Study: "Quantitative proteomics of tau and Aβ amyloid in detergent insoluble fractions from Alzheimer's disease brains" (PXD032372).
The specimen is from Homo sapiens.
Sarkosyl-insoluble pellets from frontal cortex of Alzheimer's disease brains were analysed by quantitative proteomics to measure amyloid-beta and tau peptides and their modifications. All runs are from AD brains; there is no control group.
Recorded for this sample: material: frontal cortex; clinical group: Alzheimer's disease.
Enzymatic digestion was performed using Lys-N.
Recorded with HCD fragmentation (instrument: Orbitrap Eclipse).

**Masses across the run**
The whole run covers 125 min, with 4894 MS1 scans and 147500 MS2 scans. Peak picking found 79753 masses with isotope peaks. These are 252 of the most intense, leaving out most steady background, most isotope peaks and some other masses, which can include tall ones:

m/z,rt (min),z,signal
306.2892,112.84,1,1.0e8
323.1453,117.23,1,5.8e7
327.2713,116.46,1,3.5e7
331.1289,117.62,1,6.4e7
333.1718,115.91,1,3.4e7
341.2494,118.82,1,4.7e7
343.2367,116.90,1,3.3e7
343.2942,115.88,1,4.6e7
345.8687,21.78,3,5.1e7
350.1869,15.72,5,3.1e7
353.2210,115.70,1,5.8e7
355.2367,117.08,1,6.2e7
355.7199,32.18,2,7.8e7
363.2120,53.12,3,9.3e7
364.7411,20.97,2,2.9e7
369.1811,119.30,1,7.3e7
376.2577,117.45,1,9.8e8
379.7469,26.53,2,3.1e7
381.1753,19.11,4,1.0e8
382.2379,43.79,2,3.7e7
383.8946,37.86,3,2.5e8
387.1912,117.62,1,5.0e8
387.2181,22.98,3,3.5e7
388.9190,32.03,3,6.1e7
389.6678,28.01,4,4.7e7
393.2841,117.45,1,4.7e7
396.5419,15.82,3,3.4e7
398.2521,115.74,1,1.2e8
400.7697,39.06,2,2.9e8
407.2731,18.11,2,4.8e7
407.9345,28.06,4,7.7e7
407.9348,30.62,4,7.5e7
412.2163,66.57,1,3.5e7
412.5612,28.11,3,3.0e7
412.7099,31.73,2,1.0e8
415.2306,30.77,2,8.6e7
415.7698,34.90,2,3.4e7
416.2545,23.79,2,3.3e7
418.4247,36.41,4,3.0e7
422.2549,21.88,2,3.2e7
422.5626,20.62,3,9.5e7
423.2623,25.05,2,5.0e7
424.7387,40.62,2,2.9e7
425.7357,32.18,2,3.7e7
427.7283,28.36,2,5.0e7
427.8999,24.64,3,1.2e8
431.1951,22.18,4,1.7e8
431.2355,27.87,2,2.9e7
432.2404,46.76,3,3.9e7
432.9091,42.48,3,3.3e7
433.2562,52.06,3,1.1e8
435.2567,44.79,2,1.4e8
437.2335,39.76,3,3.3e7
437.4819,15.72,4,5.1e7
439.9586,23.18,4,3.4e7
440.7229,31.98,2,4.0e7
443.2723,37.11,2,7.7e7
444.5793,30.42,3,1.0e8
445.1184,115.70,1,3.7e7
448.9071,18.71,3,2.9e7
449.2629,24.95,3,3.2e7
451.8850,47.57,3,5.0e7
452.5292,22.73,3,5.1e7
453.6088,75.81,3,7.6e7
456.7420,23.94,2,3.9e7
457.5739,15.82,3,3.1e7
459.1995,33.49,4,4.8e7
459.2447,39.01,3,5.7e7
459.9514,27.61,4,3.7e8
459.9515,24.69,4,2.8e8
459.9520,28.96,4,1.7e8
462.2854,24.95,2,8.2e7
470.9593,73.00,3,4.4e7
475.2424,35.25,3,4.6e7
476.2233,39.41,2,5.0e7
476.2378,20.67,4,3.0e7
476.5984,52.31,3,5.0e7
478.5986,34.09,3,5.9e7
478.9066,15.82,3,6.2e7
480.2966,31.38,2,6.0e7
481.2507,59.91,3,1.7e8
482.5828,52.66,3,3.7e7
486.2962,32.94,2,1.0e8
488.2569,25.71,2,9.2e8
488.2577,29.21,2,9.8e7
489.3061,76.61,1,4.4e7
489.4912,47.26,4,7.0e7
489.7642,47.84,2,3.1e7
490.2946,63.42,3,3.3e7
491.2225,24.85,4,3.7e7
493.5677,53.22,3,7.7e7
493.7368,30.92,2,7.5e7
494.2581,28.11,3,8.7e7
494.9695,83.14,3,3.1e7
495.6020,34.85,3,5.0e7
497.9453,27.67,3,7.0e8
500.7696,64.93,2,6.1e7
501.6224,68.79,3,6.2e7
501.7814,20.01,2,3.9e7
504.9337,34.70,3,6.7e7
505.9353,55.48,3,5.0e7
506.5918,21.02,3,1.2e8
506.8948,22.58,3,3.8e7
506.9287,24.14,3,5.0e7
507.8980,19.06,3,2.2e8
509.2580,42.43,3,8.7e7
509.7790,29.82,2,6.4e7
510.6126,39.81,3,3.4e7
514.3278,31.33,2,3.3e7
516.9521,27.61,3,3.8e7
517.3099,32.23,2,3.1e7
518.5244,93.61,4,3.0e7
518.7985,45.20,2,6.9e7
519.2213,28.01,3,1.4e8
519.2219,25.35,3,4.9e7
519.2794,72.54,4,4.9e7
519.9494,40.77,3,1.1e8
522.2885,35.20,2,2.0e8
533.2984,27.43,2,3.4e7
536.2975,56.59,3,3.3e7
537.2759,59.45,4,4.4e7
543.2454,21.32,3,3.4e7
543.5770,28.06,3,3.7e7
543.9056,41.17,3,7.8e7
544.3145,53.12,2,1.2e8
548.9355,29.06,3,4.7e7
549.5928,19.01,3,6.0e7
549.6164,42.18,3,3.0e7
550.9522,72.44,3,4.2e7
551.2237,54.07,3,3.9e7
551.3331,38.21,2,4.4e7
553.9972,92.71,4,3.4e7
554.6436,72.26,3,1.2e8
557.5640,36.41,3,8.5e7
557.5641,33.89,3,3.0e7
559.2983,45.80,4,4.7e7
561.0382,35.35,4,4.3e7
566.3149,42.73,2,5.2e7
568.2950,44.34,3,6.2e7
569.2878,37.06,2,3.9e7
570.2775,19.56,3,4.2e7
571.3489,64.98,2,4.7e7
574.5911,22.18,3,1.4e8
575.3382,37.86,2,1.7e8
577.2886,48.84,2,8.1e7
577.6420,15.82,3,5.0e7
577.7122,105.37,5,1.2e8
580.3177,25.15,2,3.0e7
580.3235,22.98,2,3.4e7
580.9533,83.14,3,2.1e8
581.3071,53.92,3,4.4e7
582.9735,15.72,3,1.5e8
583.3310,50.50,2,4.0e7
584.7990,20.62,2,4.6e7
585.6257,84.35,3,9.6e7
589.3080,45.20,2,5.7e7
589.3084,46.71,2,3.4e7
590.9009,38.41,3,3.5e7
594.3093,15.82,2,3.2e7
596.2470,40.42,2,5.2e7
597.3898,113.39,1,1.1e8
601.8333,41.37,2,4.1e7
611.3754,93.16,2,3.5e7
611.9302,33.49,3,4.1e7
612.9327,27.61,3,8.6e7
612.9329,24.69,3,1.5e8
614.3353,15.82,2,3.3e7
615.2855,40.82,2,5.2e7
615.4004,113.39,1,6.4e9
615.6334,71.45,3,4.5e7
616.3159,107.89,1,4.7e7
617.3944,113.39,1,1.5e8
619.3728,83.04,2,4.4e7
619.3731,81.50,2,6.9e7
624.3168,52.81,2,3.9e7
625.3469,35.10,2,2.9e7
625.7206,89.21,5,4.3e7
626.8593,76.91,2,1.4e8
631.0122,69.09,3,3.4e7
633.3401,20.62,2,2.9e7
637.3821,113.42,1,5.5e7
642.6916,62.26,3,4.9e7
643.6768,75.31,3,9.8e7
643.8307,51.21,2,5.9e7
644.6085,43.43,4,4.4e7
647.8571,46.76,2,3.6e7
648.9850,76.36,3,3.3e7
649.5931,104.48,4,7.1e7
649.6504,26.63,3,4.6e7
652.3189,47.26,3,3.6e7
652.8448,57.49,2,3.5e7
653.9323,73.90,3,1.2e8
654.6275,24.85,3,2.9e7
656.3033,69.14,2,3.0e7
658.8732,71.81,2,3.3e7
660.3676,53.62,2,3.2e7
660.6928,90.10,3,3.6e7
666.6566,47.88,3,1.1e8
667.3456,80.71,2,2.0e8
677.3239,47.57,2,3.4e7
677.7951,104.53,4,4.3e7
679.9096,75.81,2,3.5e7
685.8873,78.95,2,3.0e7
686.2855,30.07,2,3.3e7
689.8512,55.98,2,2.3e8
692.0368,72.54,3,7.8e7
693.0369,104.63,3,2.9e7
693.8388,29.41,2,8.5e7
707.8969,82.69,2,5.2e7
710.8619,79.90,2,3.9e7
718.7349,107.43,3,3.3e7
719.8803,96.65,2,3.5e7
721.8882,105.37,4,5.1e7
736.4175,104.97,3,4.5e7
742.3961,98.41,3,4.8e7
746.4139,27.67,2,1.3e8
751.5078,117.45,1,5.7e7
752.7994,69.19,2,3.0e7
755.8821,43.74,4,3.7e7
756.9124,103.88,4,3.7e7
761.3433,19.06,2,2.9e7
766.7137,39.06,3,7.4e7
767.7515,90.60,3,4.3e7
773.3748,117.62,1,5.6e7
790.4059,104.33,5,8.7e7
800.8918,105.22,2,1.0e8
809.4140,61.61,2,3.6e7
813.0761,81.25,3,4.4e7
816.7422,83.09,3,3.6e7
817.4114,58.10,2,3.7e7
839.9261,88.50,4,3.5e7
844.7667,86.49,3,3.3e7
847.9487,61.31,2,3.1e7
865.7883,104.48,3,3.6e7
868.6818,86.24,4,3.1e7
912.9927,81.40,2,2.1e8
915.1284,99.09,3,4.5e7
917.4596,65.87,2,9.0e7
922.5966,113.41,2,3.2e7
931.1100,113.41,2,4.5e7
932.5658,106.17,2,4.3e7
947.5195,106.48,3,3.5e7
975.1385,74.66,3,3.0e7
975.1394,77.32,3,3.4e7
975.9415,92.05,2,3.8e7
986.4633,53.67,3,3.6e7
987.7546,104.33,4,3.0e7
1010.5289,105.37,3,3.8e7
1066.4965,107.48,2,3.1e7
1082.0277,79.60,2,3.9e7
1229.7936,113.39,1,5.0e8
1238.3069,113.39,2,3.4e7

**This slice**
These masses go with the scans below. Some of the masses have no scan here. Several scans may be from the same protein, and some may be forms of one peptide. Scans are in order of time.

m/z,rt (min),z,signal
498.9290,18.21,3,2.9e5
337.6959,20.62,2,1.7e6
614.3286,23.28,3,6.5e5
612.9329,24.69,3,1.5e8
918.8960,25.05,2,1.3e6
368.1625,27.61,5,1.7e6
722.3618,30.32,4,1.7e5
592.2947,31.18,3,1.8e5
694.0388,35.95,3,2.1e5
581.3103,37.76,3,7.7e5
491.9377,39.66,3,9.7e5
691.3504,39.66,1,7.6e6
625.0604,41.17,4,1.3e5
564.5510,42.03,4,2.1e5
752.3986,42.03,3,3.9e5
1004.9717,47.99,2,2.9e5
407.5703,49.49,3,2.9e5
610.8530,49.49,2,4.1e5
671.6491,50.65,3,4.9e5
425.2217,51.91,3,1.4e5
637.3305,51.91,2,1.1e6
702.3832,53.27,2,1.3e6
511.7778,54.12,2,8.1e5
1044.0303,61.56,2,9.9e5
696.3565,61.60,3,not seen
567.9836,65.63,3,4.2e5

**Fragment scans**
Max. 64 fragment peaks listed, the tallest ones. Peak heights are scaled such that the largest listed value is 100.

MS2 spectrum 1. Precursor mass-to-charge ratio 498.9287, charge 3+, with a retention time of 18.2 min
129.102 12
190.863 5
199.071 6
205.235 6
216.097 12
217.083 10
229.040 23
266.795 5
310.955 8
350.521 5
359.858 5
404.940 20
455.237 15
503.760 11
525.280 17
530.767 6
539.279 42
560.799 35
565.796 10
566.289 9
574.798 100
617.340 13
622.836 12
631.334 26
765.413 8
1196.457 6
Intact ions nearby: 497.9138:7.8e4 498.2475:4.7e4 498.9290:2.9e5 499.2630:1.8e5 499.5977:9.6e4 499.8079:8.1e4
Rank 1: KGSRQAHSGPAALQS 90%
Annotated peaks: y2-H2O 216.097, y2-NH3 217.083, b9++ 455.237, b10++ 503.760, b11-NH3++ 530.767, b11++ 539.279, b12-H2O++ 565.796, b12-NH3++ 566.289, b12++ 574.798, b13-NH3++ 622.836, b13++ 631.334, b7 765.413

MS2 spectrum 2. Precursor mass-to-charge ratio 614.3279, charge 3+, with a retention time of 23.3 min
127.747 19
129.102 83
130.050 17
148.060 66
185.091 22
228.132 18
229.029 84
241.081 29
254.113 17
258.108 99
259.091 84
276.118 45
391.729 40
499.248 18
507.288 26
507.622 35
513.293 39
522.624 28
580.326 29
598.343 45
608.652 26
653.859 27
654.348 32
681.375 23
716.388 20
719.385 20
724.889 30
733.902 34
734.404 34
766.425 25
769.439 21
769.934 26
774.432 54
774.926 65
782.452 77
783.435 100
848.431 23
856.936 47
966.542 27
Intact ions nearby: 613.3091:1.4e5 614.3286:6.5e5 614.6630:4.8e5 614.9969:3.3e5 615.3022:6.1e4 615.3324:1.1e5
Rank 1: KPLRASEPSKTPSSVQE 90%
Annotated peaks: y1-H2O 130.050, y1 148.060, int PS 185.091, int VQ 228.132, y2-H2O 258.108, y2-NH3 259.091, y2 276.118, b7++ 391.729, int PSSVQ 499.248, b11++ 598.343, precursor-NH3+++ 608.652, b13-H2O++ 681.375, b14-H2O++ 724.889, b14++ 733.902, b14++ iso1 734.404, b15-H2O++ 774.432, b15-NH3++ 774.926, b7 782.452, b15++ 783.435, y16-NH3++ 848.431, y16++ 856.936, b9 966.542

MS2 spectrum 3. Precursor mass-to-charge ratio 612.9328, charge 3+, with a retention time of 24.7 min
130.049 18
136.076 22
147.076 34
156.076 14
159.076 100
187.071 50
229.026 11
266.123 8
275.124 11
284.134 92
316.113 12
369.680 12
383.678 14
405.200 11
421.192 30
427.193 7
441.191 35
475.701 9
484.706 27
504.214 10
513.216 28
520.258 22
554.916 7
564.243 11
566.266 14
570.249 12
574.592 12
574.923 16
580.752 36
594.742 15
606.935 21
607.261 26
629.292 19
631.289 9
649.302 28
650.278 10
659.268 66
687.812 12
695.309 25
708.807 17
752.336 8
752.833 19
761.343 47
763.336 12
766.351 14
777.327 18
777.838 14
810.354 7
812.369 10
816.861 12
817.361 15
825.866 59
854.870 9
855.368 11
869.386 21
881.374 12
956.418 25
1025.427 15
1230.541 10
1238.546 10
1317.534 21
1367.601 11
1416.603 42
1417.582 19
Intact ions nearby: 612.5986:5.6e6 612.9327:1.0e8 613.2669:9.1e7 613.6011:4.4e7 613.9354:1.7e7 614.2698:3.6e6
Rank 1: KSWEDNQQGDEALDTT 60%
Annotated peaks: y5 520.258, b10++ 594.742, precursor-H2O+++ 606.935, precursor-NH3+++ 607.261, y6-H2O 631.289, y6 649.302, b11++ 659.268, b11 1317.534, y13-H2O 1417.582

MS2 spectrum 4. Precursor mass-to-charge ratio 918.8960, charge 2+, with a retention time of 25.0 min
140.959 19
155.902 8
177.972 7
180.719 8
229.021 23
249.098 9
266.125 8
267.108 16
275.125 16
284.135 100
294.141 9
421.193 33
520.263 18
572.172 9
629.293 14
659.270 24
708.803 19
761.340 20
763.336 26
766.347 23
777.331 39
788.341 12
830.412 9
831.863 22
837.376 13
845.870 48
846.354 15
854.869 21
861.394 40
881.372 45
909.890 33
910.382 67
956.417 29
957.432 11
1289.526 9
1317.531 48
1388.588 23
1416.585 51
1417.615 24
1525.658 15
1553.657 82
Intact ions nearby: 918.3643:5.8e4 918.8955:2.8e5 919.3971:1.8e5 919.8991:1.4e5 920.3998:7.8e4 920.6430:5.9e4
Rank 1: KSWEDNQQGDEALDTT 60%
Annotated peaks: y5 520.263, b11++ 659.270, precursor-H2O++ 909.890, precursor-NH3++ 910.382, y12-NH3 1289.526, b11 1317.531, b12 1388.588

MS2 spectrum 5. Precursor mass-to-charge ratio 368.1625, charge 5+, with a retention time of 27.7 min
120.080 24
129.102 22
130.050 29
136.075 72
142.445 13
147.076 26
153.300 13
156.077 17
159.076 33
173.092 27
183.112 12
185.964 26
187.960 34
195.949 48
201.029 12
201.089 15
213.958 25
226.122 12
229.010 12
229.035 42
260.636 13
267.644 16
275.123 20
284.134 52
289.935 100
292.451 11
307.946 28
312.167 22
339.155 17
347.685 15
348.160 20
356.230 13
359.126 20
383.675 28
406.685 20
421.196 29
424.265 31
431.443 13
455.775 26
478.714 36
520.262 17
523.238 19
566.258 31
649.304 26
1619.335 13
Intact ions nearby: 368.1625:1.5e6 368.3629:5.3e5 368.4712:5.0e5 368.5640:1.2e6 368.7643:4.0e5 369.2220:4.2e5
Rank 1: KSWEDNQQGDEALDTT 60%
Annotated peaks: y5 520.262, y6 649.304

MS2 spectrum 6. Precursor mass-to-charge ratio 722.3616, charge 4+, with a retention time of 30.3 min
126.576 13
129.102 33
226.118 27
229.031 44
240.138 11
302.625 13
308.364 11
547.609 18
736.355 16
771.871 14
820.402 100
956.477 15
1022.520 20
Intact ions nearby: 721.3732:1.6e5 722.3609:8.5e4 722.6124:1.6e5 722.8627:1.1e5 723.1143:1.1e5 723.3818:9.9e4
Rank 1: KPQPGPSTATGPQPAGPPRAEQTN[+0.9840]GSKGTA 45%
Annotated peaks: int PQ 226.118, y8 736.355, y16++ 771.871, y17++ 820.402, b11 1022.520

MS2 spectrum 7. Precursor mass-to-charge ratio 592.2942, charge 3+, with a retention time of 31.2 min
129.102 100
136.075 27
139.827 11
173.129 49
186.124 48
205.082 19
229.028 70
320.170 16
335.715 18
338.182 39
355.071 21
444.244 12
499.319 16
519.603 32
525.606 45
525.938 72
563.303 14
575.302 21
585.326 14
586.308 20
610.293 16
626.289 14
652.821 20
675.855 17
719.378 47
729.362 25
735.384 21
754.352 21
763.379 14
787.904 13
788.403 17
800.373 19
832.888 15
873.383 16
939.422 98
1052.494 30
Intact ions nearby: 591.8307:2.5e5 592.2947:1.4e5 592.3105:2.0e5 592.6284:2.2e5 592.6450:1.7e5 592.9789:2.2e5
Rank 1: KKQAELDEEEKEIDA 90%
Annotated peaks: b2++ 129.102, y2 205.082, y5 575.302, b5 585.326, b12++ 729.362

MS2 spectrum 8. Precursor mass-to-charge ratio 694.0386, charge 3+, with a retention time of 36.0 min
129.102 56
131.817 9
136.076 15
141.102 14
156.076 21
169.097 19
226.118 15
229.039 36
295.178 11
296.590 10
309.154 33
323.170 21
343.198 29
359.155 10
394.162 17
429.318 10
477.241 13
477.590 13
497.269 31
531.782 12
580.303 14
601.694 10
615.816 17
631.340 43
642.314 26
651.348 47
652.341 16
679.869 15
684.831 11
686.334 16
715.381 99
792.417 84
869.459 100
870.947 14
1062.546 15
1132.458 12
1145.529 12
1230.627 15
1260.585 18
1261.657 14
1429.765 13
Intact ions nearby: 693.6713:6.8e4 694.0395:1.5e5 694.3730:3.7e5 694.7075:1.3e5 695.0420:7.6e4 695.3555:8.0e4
Rank 1: KAPQQGRAPQAQPAPGPGPAGV 60%
Annotated peaks: int AP-CO 141.102, int AP 169.097, int PQ 226.118, int PGPG 309.154, int PAPG 323.170, y4 343.198, int PAPGPG 477.241, y6 497.269, b12++ 631.340, y8 651.348, b13++ 679.869, b14++ 715.381, b16++ 792.417, b18++ 869.459, b12 1261.657, b14 1429.765

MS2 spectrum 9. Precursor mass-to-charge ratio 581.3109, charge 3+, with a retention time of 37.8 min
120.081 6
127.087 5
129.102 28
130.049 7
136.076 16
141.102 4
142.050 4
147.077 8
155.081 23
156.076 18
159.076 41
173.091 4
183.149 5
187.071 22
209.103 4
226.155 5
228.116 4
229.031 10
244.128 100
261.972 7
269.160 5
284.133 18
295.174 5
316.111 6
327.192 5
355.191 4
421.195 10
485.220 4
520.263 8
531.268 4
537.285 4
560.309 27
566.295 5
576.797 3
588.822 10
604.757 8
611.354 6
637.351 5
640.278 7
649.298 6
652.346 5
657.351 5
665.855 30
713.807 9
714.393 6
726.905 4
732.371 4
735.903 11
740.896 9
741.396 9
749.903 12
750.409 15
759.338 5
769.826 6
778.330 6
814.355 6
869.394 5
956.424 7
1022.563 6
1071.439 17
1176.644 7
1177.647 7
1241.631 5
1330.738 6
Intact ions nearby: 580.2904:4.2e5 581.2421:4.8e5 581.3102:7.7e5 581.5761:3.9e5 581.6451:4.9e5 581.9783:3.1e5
Rank 1: KEAGPKPLGSGPGPGPAPGA 90%
Annotated peaks: y2 147.077, y3 244.128, b12++ 560.309, y7 566.295, b13++ 588.822, b6 611.354, b14++ 637.351, b15-NH3++ 657.351, b15++ 665.855, b16++ 714.393, b17-H2O++ 740.896, b17-NH3++ 741.396, b17++ 749.903, b17++ iso1 750.409, b11 1022.563, b13 1176.644, b13 iso1 1177.647, b15 1330.738

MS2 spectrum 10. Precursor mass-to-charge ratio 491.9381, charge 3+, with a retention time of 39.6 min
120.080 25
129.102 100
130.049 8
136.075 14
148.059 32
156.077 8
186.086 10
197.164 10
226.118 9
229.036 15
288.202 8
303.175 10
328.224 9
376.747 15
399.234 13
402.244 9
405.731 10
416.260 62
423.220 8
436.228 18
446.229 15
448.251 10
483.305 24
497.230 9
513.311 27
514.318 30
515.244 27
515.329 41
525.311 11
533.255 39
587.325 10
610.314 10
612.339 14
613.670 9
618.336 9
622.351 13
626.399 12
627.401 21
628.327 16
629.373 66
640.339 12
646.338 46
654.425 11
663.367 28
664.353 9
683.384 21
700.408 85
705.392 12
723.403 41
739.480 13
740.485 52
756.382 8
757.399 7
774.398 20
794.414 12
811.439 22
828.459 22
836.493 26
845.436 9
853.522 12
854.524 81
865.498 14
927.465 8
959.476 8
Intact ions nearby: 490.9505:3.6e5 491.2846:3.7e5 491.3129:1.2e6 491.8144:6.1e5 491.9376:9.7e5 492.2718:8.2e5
Rank 1: KSTESLQANVQRL 99%
Annotated peaks: int AN 186.086, y2 288.202, y3-NH3 399.234, y3 416.260, b8++ 423.220, b5-H2O 515.244, y4 515.329, b5 533.255, y5-NH3 612.339, b6-H2O 628.327, y5 629.373, b6 646.338, y12-H2O++ 664.353, y6-NH3 683.384, y6 700.408, b7-H2O 756.382, b7 774.398, y7-NH3 811.439, y7 828.459, b8 845.436, b9 959.476

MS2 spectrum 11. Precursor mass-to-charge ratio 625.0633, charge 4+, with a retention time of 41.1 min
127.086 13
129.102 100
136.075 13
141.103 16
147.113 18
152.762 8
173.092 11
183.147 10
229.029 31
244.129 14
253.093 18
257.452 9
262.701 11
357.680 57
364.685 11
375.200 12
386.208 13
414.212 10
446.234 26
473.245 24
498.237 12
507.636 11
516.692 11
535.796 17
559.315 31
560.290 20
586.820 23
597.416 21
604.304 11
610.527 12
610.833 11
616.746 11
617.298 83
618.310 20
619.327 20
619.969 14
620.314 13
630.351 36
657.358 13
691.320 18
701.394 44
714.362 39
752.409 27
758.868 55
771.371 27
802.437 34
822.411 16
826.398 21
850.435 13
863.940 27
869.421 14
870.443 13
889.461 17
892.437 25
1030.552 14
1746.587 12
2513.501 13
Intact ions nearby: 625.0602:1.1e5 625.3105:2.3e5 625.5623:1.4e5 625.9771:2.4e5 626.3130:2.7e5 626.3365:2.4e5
Rank 1: KDSTSTAPDSQRLEPLGPGSSGRPG 90%
Annotated peaks: y2 173.092, b2 244.129, y8++ 357.680, y4 386.208, y5 473.245, y7 617.298, b7 691.320, y8 714.362, b14++ 758.868, y9 771.371, b16++ 863.940, b17++ 892.437

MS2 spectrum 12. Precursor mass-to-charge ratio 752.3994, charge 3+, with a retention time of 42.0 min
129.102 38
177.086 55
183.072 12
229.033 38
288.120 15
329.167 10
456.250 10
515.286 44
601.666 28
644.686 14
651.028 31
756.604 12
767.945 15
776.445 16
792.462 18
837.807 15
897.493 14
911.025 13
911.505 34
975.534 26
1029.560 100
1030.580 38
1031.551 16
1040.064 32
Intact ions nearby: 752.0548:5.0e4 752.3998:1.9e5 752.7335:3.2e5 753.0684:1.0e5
Rank 1: KTLQRSLSDPKPLSPTAEESA 90%
Annotated peaks: y2 177.086, y3-H2O 288.120, b9++ 515.286, b14++ 776.445, b18++ 975.534, b9 1029.560, b19-NH3++ 1031.551, b19++ 1040.064

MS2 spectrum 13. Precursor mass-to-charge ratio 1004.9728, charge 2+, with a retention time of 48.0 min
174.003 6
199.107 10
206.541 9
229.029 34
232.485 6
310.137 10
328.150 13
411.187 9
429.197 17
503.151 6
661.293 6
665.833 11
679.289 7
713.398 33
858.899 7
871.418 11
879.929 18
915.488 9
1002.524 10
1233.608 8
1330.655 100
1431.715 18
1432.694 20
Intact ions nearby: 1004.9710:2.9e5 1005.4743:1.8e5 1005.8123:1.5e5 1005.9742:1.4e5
Rank 1: YSPTETPSGSSTTPSSGRPL 90%
Annotated peaks: int PT 199.107, int PTE-H2O 310.137, int PTE 328.150, int PTET 429.197, y14++ 665.833, b6 679.289, y7 713.398, y18-NH3++ 871.418, y18++ 879.929, y9 915.488, y10 1002.524, y13 1233.608, y14 1330.655, y15 1431.715

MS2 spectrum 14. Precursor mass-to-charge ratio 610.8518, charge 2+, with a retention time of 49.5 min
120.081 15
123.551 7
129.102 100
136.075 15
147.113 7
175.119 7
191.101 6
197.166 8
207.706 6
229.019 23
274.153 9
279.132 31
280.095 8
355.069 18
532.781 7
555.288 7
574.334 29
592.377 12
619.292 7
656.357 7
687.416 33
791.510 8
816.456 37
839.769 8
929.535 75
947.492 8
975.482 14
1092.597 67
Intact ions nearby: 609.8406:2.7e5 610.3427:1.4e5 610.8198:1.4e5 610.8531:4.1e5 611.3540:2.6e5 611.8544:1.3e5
Rank 1: KYLELGITQR 99%
Annotated peaks: Y immonium 136.075, y1 175.119, b2-H2O 274.153, y5 574.334, y6 687.416, y7 816.456, y8 929.535, y9 1092.597

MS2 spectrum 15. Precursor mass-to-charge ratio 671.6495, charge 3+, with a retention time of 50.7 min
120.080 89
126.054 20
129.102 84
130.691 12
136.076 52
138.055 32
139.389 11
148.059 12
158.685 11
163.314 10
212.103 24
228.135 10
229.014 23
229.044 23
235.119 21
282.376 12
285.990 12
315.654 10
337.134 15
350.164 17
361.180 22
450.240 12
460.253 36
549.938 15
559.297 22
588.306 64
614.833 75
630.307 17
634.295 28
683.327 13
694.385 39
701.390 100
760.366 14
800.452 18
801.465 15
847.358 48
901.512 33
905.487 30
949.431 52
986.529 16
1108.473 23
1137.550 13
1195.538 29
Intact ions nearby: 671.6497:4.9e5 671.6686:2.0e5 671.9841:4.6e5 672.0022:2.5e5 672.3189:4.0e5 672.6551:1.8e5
Rank 1: KVC[+57.0215]NQC[+57.0215]GFNPNPHLTQV 90%
Annotated peaks: F immonium 120.080, y2-H2O 228.135, b5++ 315.654, int PNPHL 559.297, b5 630.307, y12-H2O++ 683.327, y6 694.385, b7 847.358, y8 905.487, b9 1108.473

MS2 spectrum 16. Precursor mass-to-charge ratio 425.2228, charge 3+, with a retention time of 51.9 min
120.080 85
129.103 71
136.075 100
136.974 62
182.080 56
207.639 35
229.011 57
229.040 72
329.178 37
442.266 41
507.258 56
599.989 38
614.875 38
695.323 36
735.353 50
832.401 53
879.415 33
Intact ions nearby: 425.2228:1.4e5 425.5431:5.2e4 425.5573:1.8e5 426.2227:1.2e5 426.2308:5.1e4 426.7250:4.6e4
Rank 1: KEAIPSRFYY 90%
Annotated peaks: F immonium 120.080, Y immonium 136.075, y1 182.080, b3 329.178, b4 442.266, y5 735.353, y6 832.401

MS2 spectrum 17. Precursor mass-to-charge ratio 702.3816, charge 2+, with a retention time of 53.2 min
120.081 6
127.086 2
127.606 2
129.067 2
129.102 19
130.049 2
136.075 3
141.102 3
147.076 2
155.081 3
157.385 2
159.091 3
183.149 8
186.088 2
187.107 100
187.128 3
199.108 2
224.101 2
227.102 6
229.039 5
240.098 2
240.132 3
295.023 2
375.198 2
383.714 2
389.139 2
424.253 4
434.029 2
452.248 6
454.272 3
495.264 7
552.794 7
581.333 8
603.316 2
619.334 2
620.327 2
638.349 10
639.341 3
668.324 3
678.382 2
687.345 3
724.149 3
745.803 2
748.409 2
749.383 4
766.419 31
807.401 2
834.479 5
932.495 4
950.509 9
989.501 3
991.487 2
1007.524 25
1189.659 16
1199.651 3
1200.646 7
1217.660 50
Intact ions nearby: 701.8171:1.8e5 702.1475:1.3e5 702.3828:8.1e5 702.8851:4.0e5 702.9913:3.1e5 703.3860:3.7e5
Rank 1: KGPQGLGQPSGPLPA 99%
Annotated peaks: int GP-CO 127.086, int GP 155.081, int QG 186.088, y2 187.107, b8-NH3++ 375.198, b8++ 383.714, int PSGPL 452.248, y5 454.272, b11-H2O++ 495.264, b12++ 552.794, b6 581.333, b7 638.349, b8-H2O 748.409, b8-NH3 749.383, b8 766.419, b10-H2O 932.495, b10 950.509, b11-H2O 989.501, b11 1007.524, a13 1189.659, b13-H2O 1199.651, b13-NH3 1200.646, b13 1217.660

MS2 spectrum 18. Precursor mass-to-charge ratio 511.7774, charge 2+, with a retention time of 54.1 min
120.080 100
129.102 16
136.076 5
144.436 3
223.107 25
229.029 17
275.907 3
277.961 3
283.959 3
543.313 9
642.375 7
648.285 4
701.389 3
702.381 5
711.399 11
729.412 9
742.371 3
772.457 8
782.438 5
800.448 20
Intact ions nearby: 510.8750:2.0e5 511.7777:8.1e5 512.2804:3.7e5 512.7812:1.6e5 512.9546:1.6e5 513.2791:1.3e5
Rank 1: KLTEAVSAFG 90%
Annotated peaks: F immonium 120.080, y2 223.107, b5 543.313, b6 642.375, b7-H2O 711.399, b7 729.412, a8 772.457, b8-H2O 782.438, b8 800.448

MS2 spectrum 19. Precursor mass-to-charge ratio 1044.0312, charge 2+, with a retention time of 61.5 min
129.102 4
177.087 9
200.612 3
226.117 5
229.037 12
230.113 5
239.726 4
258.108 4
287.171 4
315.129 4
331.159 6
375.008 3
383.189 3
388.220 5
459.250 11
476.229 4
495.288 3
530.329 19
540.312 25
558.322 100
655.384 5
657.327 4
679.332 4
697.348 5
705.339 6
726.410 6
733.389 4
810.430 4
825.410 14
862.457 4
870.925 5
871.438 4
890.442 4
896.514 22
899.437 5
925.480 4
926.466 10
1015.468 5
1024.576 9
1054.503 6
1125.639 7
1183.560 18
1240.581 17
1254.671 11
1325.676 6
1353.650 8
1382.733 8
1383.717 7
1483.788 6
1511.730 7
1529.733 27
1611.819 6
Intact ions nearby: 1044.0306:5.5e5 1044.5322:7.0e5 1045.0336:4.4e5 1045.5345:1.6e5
Rank 1: KSATAVPAGLGATEQTQEGLTG 99%
Annotated peaks: y2 177.087, int PAG 226.117, int QT 230.113, int EQ 258.108, b3 287.171, int QEG 315.129, int SATA 331.159, b4 388.220, b5 459.250, y5 476.229, a6 530.329, b6-H2O 540.312, b6 558.322, b7 655.384, y7 705.339, b8 726.410, b16-H2O++ 733.389, b18++ 870.925, b19-H2O++ 890.442, b10 896.514, b19++ 899.437, b12 1024.576, b13 1125.639, b14 1254.671, b15 1382.733, b16 1483.788, y16-H2O 1511.730, y16 1529.733, b17 1611.819

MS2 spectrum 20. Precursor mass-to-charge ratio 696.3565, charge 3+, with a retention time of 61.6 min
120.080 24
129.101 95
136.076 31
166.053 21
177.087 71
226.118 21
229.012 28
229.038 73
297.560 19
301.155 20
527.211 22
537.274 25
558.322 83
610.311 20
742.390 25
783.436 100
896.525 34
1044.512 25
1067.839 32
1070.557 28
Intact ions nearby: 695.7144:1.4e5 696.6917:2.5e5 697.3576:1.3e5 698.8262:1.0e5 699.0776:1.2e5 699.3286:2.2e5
Same neutral mass as scan 19, in a different charge state and at about the same time. Recurring here: scan 19's b6, b10 and y2.
Rank 1: KSATAVPAGLGATEQTQEGLTG 60%
Annotated peaks: y2 177.087, int PAG 226.118, b6 558.322, b16++ 742.390, b9 783.436, b10 896.525

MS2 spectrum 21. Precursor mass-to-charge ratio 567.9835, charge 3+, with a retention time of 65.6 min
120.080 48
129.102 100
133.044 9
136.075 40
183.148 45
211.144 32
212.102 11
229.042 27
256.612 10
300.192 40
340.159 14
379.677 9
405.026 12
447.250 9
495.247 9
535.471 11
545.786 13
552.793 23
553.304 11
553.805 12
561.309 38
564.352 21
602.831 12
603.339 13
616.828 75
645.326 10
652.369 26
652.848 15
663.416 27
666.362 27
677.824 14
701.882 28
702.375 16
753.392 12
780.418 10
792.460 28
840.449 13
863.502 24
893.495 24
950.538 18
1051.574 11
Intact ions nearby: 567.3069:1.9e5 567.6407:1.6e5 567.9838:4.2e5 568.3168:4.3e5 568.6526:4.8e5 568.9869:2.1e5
Rank 1: KFARYNLPNQVAPLA 90%
Annotated peaks: F immonium 120.080, Y immonium 136.075, y3 300.192, int PNQ 340.159, b7++ 447.250, b9++ 552.793, b10++ 616.828, b5 666.362, b12++ 701.882, b6 780.418, b7 893.495

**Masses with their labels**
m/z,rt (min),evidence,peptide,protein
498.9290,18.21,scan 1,KGSRQAHSGPAALQS,BSN
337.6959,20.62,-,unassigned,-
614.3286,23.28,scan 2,KPLRASEPSKTPSSVQE,BSN
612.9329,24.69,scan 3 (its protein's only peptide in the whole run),KSWEDNQQGDEALDTT (uncertain),"SPOCK2, if the peptide is right (rests on one peptide)"
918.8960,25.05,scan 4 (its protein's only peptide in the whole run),KSWEDNQQGDEALDTT (uncertain),"SPOCK2, if the peptide is right (rests on one peptide)"
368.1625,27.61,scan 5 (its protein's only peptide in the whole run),KSWEDNQQGDEALDTT (uncertain),"SPOCK2, if the peptide is right (rests on one peptide)"
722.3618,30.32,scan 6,KPQPGPSTATGPQPAGPPRAEQTN[+0.9840]GSKGTA (only a guess),"BSN, if the peptide is right"
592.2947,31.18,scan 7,KKQAELDEEEKEIDA,BSN (or a close relative)
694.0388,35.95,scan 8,KAPQQGRAPQAQPAPGPGPAGV (uncertain),"BSN, if the peptide is right"
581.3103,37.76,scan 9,KEAGPKPLGSGPGPGPAPGA,BSN
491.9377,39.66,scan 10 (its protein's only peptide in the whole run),KSTESLQANVQRL,RPL13 (rests on one peptide)
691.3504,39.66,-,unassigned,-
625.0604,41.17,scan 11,KDSTSTAPDSQRLEPLGPGSSGRPG,BSN
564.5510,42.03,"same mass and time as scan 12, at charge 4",KTLQRSLSDPKPLSPTAEESA,BSN
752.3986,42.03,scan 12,KTLQRSLSDPKPLSPTAEESA,BSN
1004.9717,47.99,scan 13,YSPTETPSGSSTTPSSGRPL,BSN
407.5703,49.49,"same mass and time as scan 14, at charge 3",KYLELGITQR,BSN
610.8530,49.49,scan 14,KYLELGITQR,BSN
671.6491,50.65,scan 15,KVC[+57.0215]NQC[+57.0215]GFNPNPHLTQV,BSN
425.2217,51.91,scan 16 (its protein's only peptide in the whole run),KEAIPSRFYY,ENPP6 (rests on one peptide)
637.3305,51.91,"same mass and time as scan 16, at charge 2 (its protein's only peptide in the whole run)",KEAIPSRFYY,ENPP6 (rests on one peptide)
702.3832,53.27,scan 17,KGPQGLGQPSGPLPA,BSN
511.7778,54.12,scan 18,KLTEAVSAFG,BSN
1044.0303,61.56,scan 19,KSATAVPAGLGATEQTQEGLTG,BSN
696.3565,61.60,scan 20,KSATAVPAGLGATEQTQEGLTG (uncertain),"BSN, if the peptide is right"
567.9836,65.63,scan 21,KFARYNLPNQVAPLA,BSN

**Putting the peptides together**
- Scans 1, 2, 7, 9, 11, 12, 13, 14, 15, 17, 18, 19 and 21: 13 peptides of Protein bassoon (BSN, Q9UPA5). These scans cover residues 196-212, 327-348, 393-412, 556-570, 591-607, 1162-1181, 1798-1812, 2844-2864, 2960-2974, 2977-2986, 3242-3266, 3723-3737 and 3910-3919 of its 3926 residues. 1 of the peptides could also come from a close relative. Scans 6, 8 and 20 may belong here too.